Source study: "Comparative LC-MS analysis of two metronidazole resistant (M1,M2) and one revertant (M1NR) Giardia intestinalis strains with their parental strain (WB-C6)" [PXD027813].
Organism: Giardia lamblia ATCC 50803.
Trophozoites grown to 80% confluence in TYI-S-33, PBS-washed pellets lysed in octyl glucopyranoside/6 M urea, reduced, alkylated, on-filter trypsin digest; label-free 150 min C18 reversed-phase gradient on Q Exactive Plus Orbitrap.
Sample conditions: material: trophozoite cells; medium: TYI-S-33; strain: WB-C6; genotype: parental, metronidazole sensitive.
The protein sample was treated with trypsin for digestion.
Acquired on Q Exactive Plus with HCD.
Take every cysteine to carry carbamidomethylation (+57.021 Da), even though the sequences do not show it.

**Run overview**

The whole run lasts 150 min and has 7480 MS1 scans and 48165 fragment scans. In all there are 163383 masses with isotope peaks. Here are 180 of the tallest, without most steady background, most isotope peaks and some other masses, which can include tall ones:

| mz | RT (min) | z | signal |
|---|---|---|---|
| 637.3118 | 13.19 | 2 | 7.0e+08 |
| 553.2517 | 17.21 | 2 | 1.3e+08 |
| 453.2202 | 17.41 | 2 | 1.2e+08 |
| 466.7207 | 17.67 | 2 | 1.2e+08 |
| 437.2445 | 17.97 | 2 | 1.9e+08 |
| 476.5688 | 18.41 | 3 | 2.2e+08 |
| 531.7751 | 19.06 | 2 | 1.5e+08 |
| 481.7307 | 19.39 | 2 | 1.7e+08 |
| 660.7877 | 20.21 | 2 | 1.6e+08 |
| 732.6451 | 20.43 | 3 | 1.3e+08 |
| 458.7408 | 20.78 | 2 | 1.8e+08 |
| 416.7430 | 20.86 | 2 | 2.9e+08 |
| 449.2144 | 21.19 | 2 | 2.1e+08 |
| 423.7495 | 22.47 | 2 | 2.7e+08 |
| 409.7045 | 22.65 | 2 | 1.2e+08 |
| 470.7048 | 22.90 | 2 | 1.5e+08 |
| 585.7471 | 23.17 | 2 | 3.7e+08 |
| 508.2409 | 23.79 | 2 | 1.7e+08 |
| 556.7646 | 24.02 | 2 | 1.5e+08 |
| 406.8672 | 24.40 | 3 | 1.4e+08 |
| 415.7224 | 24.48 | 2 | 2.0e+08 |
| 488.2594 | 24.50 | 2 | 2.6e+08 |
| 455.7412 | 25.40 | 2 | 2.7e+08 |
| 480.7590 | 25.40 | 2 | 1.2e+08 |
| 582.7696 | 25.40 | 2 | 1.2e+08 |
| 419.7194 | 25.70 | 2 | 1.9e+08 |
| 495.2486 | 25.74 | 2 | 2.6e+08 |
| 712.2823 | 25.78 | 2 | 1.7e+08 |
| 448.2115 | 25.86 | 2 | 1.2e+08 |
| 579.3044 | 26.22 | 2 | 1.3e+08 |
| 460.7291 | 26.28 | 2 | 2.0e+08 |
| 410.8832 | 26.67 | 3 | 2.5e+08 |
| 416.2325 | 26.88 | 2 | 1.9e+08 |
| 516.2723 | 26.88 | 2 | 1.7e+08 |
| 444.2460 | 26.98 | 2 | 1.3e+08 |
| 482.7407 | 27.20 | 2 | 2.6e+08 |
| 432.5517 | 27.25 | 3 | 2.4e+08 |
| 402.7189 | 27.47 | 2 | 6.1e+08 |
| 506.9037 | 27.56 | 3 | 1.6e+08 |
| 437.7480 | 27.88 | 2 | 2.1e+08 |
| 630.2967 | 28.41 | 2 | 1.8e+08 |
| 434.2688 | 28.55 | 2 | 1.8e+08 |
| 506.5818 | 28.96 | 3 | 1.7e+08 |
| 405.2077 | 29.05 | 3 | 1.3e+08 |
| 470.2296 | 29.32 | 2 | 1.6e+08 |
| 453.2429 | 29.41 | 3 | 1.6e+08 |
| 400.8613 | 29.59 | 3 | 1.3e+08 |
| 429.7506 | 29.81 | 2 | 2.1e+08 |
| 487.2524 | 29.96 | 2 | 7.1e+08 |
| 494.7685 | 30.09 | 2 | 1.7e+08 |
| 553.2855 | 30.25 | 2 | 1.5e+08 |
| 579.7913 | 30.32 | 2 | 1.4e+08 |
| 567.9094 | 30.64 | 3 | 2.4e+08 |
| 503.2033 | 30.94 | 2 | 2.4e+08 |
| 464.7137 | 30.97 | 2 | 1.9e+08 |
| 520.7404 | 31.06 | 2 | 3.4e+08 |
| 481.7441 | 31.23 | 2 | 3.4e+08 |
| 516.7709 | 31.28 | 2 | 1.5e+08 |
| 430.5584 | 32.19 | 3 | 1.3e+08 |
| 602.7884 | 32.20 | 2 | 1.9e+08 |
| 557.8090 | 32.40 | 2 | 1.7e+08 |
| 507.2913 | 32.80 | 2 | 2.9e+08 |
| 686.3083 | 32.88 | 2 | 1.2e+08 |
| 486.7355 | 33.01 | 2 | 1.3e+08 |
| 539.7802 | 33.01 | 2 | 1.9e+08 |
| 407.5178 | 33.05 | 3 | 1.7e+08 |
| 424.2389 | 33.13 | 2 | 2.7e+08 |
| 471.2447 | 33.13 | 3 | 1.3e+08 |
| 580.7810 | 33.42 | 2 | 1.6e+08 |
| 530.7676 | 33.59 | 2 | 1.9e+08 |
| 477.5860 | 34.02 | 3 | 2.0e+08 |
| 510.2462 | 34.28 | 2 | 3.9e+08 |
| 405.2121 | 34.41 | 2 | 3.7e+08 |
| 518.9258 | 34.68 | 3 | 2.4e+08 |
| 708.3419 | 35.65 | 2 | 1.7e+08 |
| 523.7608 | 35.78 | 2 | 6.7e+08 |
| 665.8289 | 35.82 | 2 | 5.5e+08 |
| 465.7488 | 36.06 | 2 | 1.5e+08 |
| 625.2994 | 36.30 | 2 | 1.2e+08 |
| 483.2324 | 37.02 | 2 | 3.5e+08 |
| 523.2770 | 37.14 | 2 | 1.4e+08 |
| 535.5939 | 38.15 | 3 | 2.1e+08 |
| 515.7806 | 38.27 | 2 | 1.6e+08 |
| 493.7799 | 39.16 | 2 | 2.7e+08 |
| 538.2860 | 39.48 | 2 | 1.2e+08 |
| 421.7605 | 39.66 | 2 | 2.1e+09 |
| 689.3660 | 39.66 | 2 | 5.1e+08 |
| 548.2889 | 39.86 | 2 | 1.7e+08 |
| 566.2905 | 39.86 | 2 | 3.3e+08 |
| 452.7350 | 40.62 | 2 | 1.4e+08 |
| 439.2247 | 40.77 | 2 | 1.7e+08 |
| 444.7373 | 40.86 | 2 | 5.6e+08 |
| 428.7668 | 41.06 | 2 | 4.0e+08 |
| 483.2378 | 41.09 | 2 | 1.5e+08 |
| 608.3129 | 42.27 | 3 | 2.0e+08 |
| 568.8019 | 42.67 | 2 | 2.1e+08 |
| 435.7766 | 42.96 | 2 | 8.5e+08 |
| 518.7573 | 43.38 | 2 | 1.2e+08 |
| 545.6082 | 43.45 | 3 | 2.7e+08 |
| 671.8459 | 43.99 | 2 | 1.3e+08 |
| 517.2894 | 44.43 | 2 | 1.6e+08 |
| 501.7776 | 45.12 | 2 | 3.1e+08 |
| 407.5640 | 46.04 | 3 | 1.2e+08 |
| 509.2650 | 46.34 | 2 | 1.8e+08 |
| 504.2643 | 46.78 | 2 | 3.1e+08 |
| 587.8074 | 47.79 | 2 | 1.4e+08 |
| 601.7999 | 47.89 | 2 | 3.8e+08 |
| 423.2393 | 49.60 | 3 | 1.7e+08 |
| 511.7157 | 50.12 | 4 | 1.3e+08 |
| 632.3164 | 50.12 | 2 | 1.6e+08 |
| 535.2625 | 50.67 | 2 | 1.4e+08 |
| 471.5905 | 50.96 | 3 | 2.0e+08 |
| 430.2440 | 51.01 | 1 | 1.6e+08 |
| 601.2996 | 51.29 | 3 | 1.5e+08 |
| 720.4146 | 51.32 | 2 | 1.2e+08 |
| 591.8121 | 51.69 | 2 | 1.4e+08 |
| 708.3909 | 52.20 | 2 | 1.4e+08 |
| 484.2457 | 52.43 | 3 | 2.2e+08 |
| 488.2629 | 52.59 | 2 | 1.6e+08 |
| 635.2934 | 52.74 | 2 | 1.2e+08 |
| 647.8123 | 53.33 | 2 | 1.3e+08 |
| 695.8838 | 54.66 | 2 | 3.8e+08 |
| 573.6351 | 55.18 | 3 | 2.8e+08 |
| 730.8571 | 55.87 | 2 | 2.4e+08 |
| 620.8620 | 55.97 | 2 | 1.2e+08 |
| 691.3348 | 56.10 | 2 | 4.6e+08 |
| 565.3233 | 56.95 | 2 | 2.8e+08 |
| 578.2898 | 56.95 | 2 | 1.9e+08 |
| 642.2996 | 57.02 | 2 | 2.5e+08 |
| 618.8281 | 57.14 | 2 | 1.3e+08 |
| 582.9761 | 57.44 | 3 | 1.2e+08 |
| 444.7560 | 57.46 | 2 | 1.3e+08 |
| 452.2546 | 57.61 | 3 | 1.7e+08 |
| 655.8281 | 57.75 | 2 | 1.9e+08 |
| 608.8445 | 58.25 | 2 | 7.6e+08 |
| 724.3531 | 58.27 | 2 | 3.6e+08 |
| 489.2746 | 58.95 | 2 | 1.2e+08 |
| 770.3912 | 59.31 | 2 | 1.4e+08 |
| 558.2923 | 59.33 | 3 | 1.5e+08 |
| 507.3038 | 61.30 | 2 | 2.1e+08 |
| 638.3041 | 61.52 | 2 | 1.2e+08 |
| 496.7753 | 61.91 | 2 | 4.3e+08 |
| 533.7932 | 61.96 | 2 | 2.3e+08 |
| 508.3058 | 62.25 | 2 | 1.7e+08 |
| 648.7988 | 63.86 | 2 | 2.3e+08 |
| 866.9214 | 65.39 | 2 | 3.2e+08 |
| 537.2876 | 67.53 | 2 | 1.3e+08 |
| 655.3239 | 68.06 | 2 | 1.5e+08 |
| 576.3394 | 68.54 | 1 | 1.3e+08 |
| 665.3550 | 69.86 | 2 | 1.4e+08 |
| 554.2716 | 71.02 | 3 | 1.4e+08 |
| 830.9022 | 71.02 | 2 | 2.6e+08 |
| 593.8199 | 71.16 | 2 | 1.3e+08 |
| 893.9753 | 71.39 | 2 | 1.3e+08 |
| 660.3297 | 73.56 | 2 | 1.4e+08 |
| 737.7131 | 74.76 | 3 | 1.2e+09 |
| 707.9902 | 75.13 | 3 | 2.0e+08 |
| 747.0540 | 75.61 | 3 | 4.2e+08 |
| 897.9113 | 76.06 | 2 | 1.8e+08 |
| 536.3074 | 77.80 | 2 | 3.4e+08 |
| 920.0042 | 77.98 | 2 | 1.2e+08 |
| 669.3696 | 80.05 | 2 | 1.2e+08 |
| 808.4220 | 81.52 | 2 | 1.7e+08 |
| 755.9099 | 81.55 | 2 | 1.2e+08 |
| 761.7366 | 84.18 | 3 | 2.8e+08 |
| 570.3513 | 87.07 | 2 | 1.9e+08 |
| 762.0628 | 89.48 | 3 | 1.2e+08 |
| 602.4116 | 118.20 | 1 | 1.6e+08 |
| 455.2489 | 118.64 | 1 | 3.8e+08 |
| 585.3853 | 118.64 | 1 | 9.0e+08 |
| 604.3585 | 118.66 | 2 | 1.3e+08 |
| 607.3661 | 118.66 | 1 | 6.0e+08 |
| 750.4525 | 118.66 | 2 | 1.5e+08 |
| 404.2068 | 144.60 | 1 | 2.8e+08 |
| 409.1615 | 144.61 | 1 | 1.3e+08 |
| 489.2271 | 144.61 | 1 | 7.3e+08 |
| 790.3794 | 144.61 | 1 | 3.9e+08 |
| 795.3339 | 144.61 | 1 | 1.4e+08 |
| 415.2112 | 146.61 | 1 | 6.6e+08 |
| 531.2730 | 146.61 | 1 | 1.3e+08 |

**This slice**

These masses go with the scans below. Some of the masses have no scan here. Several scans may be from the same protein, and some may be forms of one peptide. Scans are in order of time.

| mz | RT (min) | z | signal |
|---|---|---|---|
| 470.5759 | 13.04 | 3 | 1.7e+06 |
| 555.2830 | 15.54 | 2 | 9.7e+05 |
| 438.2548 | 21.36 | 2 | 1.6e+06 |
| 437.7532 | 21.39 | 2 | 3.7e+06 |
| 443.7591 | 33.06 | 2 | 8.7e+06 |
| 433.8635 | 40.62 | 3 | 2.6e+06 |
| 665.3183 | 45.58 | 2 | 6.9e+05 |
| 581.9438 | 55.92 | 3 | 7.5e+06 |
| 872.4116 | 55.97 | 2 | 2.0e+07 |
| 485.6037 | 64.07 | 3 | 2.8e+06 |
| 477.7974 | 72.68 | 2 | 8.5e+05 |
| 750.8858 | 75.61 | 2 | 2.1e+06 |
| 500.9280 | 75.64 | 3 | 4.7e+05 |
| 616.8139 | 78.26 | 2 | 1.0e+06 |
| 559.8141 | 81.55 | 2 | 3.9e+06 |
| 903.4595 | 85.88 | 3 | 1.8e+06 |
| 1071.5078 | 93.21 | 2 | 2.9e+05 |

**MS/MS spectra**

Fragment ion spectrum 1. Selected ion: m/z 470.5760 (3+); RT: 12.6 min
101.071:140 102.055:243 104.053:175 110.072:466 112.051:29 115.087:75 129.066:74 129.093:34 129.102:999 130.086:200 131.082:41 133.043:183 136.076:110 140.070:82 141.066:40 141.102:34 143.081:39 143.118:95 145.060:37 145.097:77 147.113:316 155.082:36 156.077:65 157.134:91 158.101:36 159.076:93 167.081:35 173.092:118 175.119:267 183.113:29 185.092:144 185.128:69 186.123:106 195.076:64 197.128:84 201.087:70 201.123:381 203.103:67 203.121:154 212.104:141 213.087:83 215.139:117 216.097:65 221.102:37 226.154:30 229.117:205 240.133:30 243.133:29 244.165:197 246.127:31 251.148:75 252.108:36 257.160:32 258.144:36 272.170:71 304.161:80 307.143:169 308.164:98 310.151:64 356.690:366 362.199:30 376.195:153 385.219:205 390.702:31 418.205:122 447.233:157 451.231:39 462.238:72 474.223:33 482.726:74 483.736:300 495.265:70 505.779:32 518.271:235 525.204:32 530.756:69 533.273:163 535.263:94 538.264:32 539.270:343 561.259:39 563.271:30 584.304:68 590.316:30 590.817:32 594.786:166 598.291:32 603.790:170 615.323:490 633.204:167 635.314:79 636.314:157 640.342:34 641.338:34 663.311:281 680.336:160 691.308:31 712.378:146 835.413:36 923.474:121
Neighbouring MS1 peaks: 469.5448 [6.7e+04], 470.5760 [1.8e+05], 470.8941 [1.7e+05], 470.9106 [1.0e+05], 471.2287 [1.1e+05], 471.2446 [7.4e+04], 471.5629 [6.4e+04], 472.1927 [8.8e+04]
Best hit: ETAGKPNPPAAGGSR, probability 99%
What each peak is: a1 (102.055), y1 (175.119), a2 (203.103), b2-H2O (213.087), int(PAA) (240.133), int(AGK) (257.160), y7²⁺ (308.164), y8²⁺ (356.690), y4 (376.195), y5 (447.233), int(PPAAGG) (451.231), y10²⁺ (462.238), y6 (518.271), b6 (584.304), y13²⁺ (590.316), y13²⁺ 13C (590.817), y7-NH3 (598.291), y7 (615.323), b7-H2O (680.336), y8 (712.378), y10 (923.474)

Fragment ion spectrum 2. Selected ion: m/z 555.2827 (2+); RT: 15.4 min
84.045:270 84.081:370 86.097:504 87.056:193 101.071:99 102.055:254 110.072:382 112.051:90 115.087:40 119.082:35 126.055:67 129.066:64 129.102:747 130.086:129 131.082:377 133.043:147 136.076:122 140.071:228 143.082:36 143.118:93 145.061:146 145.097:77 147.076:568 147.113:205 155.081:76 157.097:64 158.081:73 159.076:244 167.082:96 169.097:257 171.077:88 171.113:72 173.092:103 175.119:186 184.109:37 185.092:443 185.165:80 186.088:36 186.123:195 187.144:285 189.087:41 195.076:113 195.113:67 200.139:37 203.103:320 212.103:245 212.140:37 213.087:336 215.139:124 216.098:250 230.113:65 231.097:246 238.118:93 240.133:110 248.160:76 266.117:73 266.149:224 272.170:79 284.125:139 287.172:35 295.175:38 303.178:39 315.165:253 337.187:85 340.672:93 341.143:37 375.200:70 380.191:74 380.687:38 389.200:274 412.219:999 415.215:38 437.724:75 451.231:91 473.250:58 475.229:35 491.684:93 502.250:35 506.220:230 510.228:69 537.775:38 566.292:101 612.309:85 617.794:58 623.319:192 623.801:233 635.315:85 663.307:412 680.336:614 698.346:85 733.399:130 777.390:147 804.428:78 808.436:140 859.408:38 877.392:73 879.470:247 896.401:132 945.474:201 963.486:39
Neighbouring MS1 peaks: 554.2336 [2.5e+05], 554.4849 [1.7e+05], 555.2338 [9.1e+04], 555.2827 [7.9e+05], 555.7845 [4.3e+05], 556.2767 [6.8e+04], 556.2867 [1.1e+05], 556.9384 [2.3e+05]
Relative to scan 1, the neutral mass is about 300.16 Da lighter. Moved by the same mass: scan 1's y5 to 147.076 (y2 here), y7 to 315.165 (y4 here), y8 to 412.219 (y5 here), y10 to 623.319 (y7 here).
Best hit: ETAGKPNPPAAG, probability 99%
What each peak is: immonium E-H2O (84.045), immonium K-NH3 (84.081), immonium N (87.056), a1 (102.055), y2-H2O (129.066), y2 (147.076), a2 (203.103), int(TAG-H2O) (212.103), b2-H2O (213.087), int(TAG) (230.113), b2 (231.097), int(PAA) (240.133), int(PPA) (266.149), b3-H2O (284.125), y4 (315.165), int(PPAA) (337.187), b7-H2O²⁺ (340.672), b4-H2O (341.143), int(NPPA) (380.191), b8-H2O²⁺ (389.200), y5 (412.219), b9-H2O²⁺ (437.724), b10-H2O²⁺ (473.250), b6-H2O (566.292), y7 (623.319), b7-H2O (680.336), b7 (698.346), b8-H2O (777.390), y9 (808.436), y10 (879.470), b10-H2O (945.474), b10 (963.486)

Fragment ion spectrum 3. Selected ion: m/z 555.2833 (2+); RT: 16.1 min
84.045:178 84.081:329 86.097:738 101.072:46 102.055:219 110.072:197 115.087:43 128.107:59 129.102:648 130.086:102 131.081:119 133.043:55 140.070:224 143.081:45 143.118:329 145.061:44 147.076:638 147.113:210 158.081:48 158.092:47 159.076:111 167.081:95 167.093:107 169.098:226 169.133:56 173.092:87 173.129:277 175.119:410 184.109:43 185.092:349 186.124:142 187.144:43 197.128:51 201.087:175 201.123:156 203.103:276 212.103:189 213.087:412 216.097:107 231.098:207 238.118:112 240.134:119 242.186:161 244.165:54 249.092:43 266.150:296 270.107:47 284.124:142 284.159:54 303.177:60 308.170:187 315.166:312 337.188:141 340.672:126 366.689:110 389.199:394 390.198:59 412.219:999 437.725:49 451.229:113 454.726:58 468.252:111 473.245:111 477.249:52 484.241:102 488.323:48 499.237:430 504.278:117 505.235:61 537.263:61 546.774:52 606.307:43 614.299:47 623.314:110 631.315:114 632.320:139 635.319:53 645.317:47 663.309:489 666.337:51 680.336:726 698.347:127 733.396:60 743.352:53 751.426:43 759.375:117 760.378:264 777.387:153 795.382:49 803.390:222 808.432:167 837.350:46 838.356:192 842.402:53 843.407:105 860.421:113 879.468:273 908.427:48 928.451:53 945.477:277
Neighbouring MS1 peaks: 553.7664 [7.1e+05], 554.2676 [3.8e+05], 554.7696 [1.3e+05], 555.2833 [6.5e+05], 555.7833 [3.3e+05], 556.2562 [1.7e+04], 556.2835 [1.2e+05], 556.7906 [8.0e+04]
Same precursor as scan 2. Recurring here: that scan's b2, b7, y2, y4, y5, y7, y9 and y10.
Best hit: ETAGKPNPPAAG, probability 99%
What each peak is: immonium E-H2O (84.045), immonium K-NH3 (84.081), a1 (102.055), y2 (147.076), a2 (203.103), b2-H2O (213.087), b2 (231.098), int(PAA) (240.134), int(PPA) (266.150), b3-H2O (284.124), y4 (315.166), int(PPAA) (337.188), b7-H2O²⁺ (340.672), b8-H2O²⁺ (389.199), y5 (412.219), b9-H2O²⁺ (437.725), b10-H2O²⁺ (473.245), int(PNPPA) (477.249), prec-NH3²⁺ (546.774), y7 (623.314), b7-H2O (680.336), b7 (698.347), b8-H2O (777.387), y9 (808.432), y10 (879.468), b10-H2O (945.477)

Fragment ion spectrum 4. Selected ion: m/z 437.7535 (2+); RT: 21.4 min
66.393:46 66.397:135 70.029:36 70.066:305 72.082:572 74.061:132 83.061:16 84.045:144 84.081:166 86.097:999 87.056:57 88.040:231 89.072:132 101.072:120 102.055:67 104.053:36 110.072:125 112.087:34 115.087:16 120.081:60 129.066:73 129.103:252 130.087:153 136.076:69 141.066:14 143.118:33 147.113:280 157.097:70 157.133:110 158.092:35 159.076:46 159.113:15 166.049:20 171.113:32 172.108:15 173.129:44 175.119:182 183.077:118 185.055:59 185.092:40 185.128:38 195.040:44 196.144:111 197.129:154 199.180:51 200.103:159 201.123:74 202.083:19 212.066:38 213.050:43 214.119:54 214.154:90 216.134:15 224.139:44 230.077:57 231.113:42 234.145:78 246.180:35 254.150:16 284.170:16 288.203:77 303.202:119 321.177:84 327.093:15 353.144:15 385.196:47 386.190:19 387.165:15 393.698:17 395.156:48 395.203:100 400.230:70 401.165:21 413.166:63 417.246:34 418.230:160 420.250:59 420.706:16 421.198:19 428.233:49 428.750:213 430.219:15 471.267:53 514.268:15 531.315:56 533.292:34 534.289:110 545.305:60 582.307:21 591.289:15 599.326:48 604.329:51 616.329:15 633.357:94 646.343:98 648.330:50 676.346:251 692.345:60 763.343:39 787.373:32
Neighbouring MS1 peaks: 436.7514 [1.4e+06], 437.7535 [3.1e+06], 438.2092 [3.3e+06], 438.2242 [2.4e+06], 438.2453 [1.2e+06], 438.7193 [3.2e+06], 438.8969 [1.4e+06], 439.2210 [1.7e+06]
Best hit: QIVNVSSK, probability 99%
What each peak is: immonium V (72.082), immonium Q-NH3 (84.045), immonium K-NH3 (84.081), immonium L/I (86.097), immonium N (87.056), a1 (101.072), y1-H2O (129.103), y1-NH3 (130.087), y1 (147.113), a2 (214.154), y2-H2O (216.134), b2-H2O (224.139), y2 (234.145), y3 (321.177), y4 (420.250), prec-H2O²⁺ (428.750), y5 (534.289), y6-NH3 (616.329), y6 (633.357)

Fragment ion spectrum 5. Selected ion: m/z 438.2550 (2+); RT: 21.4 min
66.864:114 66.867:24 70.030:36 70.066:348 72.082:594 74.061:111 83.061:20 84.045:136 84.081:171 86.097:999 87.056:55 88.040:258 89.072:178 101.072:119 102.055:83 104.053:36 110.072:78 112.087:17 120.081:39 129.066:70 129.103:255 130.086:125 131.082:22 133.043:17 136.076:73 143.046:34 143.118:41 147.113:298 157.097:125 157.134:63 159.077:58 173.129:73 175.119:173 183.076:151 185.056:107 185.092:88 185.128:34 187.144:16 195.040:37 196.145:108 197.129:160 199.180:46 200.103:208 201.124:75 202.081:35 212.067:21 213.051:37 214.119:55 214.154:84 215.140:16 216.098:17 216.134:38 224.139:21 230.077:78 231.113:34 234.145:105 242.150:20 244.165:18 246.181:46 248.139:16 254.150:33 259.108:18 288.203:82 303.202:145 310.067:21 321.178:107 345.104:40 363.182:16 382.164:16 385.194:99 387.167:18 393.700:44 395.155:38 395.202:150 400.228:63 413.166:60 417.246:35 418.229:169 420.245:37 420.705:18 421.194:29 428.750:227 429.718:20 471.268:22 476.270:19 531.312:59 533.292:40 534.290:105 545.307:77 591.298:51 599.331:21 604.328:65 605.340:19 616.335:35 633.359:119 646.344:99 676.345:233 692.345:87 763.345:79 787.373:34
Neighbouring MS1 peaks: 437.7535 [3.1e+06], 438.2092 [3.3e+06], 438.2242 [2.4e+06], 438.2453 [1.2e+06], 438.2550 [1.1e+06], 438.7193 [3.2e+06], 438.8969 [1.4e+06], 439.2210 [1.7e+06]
Best hit: QIVNVSSK picked at isotope +1, probability 90%
What each peak is: immonium V (72.082), immonium Q-NH3 (84.045), immonium K-NH3 (84.081), immonium L/I (86.097), immonium N (87.056), a1 (101.072), y1-H2O (129.103), y1-NH3 (130.086), y1 (147.113), a2 (214.154), y2-H2O (216.134), b2-H2O (224.139), y2 (234.145), b2 (242.150), y3 (321.178), y4 (420.245), prec-H2O²⁺ (428.750), y5 (534.290), y6-NH3 (616.335), y6 (633.359)

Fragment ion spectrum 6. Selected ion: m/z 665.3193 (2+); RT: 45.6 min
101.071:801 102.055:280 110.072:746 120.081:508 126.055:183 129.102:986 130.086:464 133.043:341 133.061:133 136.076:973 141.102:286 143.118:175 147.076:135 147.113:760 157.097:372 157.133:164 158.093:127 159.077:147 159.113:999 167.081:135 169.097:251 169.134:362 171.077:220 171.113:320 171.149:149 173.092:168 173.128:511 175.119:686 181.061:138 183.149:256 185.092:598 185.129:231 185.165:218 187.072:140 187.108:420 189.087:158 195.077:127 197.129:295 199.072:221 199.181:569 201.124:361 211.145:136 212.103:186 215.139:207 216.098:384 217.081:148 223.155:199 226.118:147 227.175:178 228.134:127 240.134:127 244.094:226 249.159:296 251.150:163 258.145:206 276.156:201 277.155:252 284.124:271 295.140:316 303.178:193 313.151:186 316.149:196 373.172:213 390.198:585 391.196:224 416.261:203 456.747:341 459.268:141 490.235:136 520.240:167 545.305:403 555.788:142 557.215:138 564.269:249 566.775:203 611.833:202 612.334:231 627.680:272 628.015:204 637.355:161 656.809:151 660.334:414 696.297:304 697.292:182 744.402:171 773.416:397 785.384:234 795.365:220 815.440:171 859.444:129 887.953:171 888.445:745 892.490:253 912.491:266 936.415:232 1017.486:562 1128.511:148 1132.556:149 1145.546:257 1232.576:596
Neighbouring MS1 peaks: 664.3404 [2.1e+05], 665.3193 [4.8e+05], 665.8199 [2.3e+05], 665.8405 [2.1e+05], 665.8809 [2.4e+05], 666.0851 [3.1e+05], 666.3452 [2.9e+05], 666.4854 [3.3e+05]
Best hit: none found

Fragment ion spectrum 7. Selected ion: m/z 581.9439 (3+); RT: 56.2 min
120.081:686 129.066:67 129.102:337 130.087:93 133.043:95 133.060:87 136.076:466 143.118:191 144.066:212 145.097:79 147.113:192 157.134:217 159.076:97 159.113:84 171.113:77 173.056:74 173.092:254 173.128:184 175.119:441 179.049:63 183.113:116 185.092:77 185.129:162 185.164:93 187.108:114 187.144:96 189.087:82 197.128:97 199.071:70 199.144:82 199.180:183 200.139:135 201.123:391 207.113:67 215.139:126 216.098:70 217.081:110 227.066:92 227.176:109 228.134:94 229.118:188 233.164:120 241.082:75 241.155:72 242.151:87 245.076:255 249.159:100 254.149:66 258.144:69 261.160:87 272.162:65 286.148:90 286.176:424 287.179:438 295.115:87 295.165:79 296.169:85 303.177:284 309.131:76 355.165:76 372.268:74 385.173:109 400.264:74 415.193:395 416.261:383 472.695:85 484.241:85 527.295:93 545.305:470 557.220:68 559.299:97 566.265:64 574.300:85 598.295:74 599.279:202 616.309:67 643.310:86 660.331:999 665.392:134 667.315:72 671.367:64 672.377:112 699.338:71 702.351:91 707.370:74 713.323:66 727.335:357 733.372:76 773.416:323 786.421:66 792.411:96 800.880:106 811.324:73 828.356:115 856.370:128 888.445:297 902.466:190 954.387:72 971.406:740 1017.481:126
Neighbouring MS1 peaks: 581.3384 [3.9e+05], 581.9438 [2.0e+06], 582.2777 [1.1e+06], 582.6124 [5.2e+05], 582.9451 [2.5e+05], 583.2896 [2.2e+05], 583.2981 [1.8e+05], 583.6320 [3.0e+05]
Best hit: (+42.01)-TDRPSQEDLDELQR, probability 99%
What each peak is: b1 (144.066), y1 (175.119), b2-H2O (241.082), y2-NH3 (286.148), y2 (303.177), b6-H2O²⁺ (355.165), b3 (415.193), y3 (416.261), y4-H2O (527.295), y4 (545.305), int(PSQED) (557.220), b5 (599.279), y5-NH3 (643.310), y5 (660.331), a6 (699.338), b6 (727.335), y6 (773.416), y13²⁺ (800.880), y7 (888.445), b8-NH3 (954.387), b8 (971.406), y8 (1017.481)

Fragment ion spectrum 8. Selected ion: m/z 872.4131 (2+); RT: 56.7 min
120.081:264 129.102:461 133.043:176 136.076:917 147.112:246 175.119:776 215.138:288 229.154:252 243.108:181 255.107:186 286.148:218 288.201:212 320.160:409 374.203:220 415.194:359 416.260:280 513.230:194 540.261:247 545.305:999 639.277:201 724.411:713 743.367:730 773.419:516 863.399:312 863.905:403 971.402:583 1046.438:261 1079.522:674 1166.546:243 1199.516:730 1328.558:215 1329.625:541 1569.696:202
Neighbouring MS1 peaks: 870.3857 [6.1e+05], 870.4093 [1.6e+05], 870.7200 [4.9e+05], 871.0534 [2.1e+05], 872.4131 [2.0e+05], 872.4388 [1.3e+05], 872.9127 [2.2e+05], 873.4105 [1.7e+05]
The same neutral mass as scan 7, at another charge. Recurring here: that scan's b3, b8, y1, y3, y4 and y6.
Best hit: (+42.01)-TDRPSQEDLDELQR, probability 90%
What each peak is: y1 (175.119), y2-NH3 (286.148), b3 (415.194), y3 (416.260), y4 (545.305), y12²⁺ (743.367), y6 (773.419), prec-H2O²⁺ (863.399), prec-NH3²⁺ (863.905), b8 (971.402), b10 (1199.516), b11 (1328.558), y11 (1329.625), b13 (1569.696)

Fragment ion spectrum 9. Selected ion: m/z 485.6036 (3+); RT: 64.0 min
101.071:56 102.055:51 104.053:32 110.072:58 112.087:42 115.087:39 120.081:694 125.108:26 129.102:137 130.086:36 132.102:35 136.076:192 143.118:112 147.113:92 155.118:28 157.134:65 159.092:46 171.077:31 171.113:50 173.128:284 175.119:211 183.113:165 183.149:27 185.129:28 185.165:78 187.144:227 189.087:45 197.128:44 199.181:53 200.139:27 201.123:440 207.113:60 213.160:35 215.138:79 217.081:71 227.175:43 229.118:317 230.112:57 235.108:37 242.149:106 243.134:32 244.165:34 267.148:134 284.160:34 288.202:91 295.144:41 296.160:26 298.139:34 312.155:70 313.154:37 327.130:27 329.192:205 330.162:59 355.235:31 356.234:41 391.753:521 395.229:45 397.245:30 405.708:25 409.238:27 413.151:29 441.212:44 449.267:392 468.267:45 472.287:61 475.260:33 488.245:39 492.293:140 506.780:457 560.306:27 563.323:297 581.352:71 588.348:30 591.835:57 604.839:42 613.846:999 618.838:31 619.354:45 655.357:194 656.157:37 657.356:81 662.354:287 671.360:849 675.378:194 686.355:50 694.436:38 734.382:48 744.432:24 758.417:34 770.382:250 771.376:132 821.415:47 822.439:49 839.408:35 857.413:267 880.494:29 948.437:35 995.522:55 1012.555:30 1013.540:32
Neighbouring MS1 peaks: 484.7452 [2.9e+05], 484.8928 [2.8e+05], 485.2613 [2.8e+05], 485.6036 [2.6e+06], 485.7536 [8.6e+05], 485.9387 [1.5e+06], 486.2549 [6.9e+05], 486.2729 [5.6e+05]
Best hit: IDTLDDALLRPGR, probability 99%
What each peak is: immonium R-NH3 (112.087), int(AL-CO) (157.134), y1 (175.119), int(AL) (185.129), int(TL-CO) (187.144), int(DT-CO) (189.087), int(TL-H2O) (197.128), int(LL-CO) (199.181), a2 (201.123), int(TL) (215.138), int(DT) (217.081), int(LL) (227.175), b2 (229.118), b3-H2O (312.155), y3 (329.192), y6²⁺ (356.234), y7²⁺ (391.753), y8²⁺ (449.267), y4-NH3 (468.267), y9²⁺ (506.780), y10²⁺ (563.323), y5-NH3 (581.352), y11-H2O²⁺ (604.839), y11²⁺ (613.846), y12-H2O²⁺ (662.354), y12²⁺ (671.360), y6-NH3 (694.436), b8-H2O (839.408), y8-NH3 (880.494), y9-NH3 (995.522), y9 (1012.555)

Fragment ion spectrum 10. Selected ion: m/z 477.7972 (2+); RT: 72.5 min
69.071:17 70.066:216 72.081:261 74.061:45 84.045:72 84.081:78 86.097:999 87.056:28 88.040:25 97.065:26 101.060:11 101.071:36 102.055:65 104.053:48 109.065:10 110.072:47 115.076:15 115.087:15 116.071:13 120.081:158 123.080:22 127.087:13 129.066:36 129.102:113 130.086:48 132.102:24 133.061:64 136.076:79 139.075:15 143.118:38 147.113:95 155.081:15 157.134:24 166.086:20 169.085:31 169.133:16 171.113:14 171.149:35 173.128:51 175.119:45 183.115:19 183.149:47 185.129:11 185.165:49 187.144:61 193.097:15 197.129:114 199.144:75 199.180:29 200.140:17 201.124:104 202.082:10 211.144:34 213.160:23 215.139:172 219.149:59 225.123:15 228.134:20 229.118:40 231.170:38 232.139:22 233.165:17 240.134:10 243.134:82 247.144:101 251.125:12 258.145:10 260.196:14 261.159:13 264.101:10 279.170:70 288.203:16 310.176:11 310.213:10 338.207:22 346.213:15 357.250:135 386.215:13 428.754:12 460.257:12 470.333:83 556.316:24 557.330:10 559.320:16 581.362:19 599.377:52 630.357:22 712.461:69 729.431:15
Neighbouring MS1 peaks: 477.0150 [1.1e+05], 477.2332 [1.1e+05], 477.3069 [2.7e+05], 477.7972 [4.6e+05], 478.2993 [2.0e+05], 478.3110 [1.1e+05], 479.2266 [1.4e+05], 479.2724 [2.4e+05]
Best hit: EILELPIK, probability 99%
What each peak is: immonium P (70.066), immonium E-H2O (84.045), immonium K-NH3 (84.081), immonium L/I (86.097), a1 (102.055), y1-H2O (129.102), y1-NH3 (130.086), y1 (147.113), int(LP-CO) (183.149), int(LP) (211.144), a2 (215.139), b2-H2O (225.123), b2 (243.134), y2 (260.196), b3-H2O (338.207), y3 (357.250), y4 (470.333), y5-H2O (581.362), y5 (599.377), y6 (712.461)

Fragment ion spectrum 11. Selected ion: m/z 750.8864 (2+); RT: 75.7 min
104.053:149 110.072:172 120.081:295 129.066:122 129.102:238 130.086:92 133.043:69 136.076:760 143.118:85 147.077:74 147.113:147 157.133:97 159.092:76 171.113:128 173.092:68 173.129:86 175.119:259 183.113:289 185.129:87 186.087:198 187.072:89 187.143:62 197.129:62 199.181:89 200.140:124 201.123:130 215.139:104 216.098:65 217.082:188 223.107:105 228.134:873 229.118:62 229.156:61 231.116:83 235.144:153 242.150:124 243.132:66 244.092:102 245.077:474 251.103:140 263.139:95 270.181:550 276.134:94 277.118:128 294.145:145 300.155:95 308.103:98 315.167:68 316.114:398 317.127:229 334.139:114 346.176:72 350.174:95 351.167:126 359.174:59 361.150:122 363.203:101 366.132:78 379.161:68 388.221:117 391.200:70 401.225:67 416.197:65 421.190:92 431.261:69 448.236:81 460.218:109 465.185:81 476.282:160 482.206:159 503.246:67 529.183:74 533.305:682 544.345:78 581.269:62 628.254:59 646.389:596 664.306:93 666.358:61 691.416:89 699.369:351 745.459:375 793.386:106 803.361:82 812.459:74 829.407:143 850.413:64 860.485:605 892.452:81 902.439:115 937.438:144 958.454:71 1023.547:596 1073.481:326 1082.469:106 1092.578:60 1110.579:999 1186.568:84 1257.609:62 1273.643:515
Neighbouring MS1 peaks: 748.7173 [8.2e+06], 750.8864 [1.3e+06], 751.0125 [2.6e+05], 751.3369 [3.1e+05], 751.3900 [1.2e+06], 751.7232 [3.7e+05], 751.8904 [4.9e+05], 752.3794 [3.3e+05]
Best hit: GAVYSYDVIGSTLR, probability 99%
What each peak is: b2 (129.066), immonium Y (136.076), y1 (175.119), a3 (200.140), b3 (228.134), int(VIG) (270.181), int(VYS) (350.174), a4 (363.203), int(SYD) (366.132), b4 (391.200), b5-H2O (460.218), y4 (476.282), y5 (533.305), y6 (646.389), y7 (745.459), y8 (860.485), y9 (1023.547), y10-H2O (1092.578), y10 (1110.579), y11 (1273.643)

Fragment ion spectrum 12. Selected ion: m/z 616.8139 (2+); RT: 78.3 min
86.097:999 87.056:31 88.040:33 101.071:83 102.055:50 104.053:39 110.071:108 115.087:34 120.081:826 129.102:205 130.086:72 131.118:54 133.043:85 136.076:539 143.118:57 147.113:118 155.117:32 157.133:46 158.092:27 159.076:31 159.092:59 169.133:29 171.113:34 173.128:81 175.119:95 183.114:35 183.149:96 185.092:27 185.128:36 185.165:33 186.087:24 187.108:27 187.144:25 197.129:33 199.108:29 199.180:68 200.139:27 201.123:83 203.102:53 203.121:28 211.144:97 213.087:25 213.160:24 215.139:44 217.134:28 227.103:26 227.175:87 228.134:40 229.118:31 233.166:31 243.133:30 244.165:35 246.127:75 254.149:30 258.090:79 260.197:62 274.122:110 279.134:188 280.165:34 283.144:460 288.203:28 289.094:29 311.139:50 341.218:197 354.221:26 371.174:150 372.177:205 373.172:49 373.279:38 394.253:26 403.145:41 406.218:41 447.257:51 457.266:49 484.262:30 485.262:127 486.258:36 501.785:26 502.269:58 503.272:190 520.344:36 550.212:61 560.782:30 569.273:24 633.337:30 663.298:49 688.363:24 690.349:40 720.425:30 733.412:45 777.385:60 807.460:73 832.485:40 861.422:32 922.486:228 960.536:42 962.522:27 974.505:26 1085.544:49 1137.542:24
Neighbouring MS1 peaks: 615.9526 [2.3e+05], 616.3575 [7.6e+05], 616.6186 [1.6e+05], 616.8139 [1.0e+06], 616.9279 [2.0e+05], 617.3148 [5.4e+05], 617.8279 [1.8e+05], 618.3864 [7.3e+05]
Best hit: FYDSAEFILK, probability 99%
What each peak is: immonium L/I (86.097), immonium D (88.040), immonium E (102.055), immonium F (120.081), y1-H2O (129.102), y1-NH3 (130.086), immonium Y (136.076), y1 (147.113), int(SA) (159.076), int(IL-CO) (199.180), int(IL) (227.175), y2 (260.197), a2 (283.144), b2 (311.139), y3 (373.279), int(DSAE) (403.145), y4 (520.344), y6 (720.425), y7 (807.460), y8 (922.486), y9 (1085.544)

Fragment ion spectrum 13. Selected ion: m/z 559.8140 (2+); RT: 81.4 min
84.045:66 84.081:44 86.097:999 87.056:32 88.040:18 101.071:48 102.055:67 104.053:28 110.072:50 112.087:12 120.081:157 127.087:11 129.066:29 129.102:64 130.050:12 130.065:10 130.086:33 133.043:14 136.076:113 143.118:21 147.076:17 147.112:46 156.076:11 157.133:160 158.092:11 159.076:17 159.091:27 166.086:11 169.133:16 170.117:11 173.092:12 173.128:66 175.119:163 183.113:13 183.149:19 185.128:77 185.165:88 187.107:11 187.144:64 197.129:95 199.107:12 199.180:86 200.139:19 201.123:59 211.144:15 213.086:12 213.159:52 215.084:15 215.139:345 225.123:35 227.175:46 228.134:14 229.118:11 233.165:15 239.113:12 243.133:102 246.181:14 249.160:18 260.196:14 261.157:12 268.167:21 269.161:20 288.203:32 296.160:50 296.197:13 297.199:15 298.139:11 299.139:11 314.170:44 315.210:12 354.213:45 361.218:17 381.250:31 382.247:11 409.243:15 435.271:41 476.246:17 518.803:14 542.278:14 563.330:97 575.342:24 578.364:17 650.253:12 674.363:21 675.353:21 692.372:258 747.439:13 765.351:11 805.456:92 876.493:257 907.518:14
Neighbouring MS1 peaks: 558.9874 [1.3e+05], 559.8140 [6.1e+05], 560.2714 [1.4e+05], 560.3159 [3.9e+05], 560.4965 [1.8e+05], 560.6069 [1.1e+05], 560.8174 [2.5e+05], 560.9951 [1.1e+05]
Best hit: EIAIEQFIR, probability 99%
What each peak is: immonium E-H2O (84.045), immonium L/I (86.097), immonium Q (101.071), a1 (102.055), immonium R-NH3 (112.087), immonium F (120.081), int(IA-CO) (157.133), y1-NH3 (158.092), y1 (175.119), int(IA) (185.128), a2 (215.139), b2-H2O (225.123), b2 (243.133), y2 (288.203), b3-H2O (296.160), b3 (314.170), b4-H2O (409.243), y3 (435.271), y4 (563.330), y5-H2O (674.363), y5 (692.372), y6 (805.456), y7 (876.493)

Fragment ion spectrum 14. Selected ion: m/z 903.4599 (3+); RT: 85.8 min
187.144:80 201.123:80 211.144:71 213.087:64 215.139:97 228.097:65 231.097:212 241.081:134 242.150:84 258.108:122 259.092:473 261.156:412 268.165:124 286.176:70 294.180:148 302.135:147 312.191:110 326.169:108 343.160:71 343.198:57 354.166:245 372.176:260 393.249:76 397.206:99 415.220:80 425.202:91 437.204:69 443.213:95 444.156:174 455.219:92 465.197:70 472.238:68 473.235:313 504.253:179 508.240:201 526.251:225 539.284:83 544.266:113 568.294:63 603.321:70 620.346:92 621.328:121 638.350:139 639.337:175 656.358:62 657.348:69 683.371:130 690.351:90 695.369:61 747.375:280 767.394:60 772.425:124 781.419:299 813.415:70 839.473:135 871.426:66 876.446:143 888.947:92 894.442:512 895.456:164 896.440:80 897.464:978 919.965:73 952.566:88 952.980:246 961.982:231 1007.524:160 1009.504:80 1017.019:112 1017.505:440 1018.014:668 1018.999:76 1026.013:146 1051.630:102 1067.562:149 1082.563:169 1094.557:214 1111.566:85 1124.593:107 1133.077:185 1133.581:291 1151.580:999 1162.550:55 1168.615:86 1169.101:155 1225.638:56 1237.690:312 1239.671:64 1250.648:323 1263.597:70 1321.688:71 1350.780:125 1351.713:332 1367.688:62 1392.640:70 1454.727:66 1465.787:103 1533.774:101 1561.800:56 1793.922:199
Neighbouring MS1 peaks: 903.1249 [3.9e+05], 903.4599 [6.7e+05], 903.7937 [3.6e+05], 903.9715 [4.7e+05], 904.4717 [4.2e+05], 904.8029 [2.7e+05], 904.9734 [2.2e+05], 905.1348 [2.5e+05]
Best hit: EELATLQEPACDIGEVIRPLPDNK picked at isotope +1, probability 99%
What each peak is: int(TL-CO) (187.144), int(PL) (211.144), int(PD) (213.087), int(TL) (215.139), a2 (231.097), b2-H2O (241.081), int(LQ) (242.150), int(QE) (258.108), b2 (259.092), y2 (261.156), int(LAT-H2O) (268.165), int(LAT) (286.176), int(LPD) (326.169), int(TLQ) (343.198), b3-H2O (354.166), b3 (372.176), a4 (415.220), b4-H2O (425.202), b4 (443.213), int(PACD) (444.156), y4-H2O (455.219), int(TLQE) (472.238), y4 (473.235), b5-H2O (526.251), b5 (544.266), b6-H2O (639.337), b6 (657.348), y6 (683.371), b7-H2O (767.394), y14²⁺ (813.415), y7 (839.473), y16-NH3²⁺ (888.947), b8-H2O (896.440), y16²⁺ (897.464), y8 (952.566), y17-H2O²⁺ (952.980), y17²⁺ (961.982), y18-H2O²⁺ (1017.019), y18-NH3²⁺ (1017.505), y18-NH3²⁺ 13C (1018.014), y18²⁺ (1026.013), y9 (1051.630), y19²⁺ (1082.563), y20²⁺ (1133.077), y20²⁺ 13C (1133.581), y21²⁺ (1168.615), y11 (1237.690), y12 (1350.780), y13 (1465.787), y16 (1793.922)

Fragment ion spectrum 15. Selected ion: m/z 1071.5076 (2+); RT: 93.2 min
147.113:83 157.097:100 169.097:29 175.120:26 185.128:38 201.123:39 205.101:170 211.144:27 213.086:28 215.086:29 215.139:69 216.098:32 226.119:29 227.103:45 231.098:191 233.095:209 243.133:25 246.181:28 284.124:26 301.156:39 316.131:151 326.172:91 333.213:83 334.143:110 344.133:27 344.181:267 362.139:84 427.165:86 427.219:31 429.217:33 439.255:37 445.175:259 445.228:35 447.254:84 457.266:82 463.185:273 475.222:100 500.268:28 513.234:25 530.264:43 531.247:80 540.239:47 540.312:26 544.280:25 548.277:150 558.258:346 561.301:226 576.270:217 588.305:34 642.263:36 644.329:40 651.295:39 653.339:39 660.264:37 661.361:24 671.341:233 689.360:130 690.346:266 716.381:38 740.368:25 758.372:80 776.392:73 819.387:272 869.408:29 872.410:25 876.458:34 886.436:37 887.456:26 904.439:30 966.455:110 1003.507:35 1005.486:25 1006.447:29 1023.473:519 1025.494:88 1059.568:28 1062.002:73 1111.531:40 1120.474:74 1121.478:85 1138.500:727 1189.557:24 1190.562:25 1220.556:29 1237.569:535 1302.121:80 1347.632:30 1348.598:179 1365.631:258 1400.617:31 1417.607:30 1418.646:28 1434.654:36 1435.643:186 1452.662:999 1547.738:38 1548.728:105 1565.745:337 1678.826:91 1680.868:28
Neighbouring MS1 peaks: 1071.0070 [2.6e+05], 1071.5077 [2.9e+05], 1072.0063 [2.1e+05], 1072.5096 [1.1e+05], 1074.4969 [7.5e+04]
Best hit: TMTELLSQVDGFEENNSVK picked at isotope +1, probability 99%
What each peak is: y1 (147.113), int(LS) (201.123), a2 (205.101), int(TE-H2O) (213.086), b2-H2O (215.086), int(EL-CO) (215.139), int(SQ) (216.098), int(TE) (231.098), b2 (233.095), int(EL) (243.133), y2 (246.181), b3-H2O (316.131), int(TEL-H2O) (326.172), y3 (333.213), b3 (334.143), int(TEL) (344.181), int(MTE) (362.139), b4-H2O (445.175), y4 (447.254), int(TELL) (457.266), b4 (463.185), int(MTEL) (475.222), y5-NH3 (544.280), a5 (548.277), b5-H2O (558.258), y5 (561.301), b5 (576.270), a6 (661.361), b6-H2O (671.341), b6 (689.360), y6 (690.346), b7-H2O (758.372), b7 (776.392), y7 (819.387), b8-H2O (886.436), b8 (904.439), y8 (966.455), b9 (1003.507), y9-NH3 (1006.447), y9 (1023.473), prec-H2O²⁺ (1062.002), y10-NH3 (1121.478), y10 (1138.500), y11-NH3 (1220.556), y11 (1237.569), y12-H2O (1347.632), y12-NH3 (1348.598), y12 (1365.631), b13-NH3 (1434.654), y13-NH3 (1435.643), y13 (1452.662), y14-H2O (1547.738), y14-NH3 (1548.728), y14 (1565.745), y15 (1678.826)

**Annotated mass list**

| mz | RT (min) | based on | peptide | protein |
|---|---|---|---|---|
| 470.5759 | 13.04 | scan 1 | ETAGKPNPPAAGGSR | Uncharacterized protein (A8BR00) |
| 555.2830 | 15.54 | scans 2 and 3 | ETAGKPNPPAAG | Uncharacterized protein (A8BR00) |
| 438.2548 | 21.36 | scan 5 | QIVNVSSK picked at isotope +1 | 26S protease regulatory subunit 8 (A8BJ82) |
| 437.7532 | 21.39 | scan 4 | QIVNVSSK | 26S protease regulatory subunit 8 (A8BJ82) |
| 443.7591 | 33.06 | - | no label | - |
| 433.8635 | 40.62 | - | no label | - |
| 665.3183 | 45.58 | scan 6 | no label | - |
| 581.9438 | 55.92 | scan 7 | (+42.01)-TDRPSQEDLDELQR | Uncharacterized protein (A8BR00) |
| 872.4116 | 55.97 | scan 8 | (+42.01)-TDRPSQEDLDELQR | Uncharacterized protein (A8BR00) |
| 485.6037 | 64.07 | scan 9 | IDTLDDALLRPGR | 26S protease regulatory subunit 8 (A8BJ82) |
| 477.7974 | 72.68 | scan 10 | EILELPIK | 26S protease regulatory subunit 8 (A8BJ82) |
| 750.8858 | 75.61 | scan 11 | GAVYSYDVIGSTLR | Proteasome subunit beta (A0A644F922) |
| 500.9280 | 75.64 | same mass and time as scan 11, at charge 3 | GAVYSYDVIGSTLR | Proteasome subunit beta (A0A644F922) |
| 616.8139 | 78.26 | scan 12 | FYDSAEFILK | Uncharacterized protein (A8BR00) |
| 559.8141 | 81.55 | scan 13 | EIAIEQFIR | Proteasome subunit beta (A0A644F922) |
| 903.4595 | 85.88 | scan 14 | EELATLQEPACDIGEVIRPLPDNK picked at isotope +1 | 26S protease regulatory subunit 8 (A8BJ82) |
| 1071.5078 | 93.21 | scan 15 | TMTELLSQVDGFEENNSVK picked at isotope +1 | 26S protease regulatory subunit 8 (A8BJ82) |

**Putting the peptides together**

- Scans 1, 2, 3, 7, 8 and 12: 4 peptides of Uncharacterized protein (GL50803_005258, A8BR00). These scans cover residues 2-15, 47-56 and 75-89 of its 106 residues.
- Scans 4, 5, 9, 10, 14 and 15: 5 peptides of 26S protease regulatory subunit 8 (GL50803_0017106, A8BJ82). These scans cover residues 55-78, 89-96, 157-164, 266-284 and 292-304 of its 401 residues.
- Scans 11 and 13: 2 peptides of Proteasome subunit beta (GL50803_0013127, A0A644F922). These scans cover residues 94-102 and 131-144 of its 220 residues.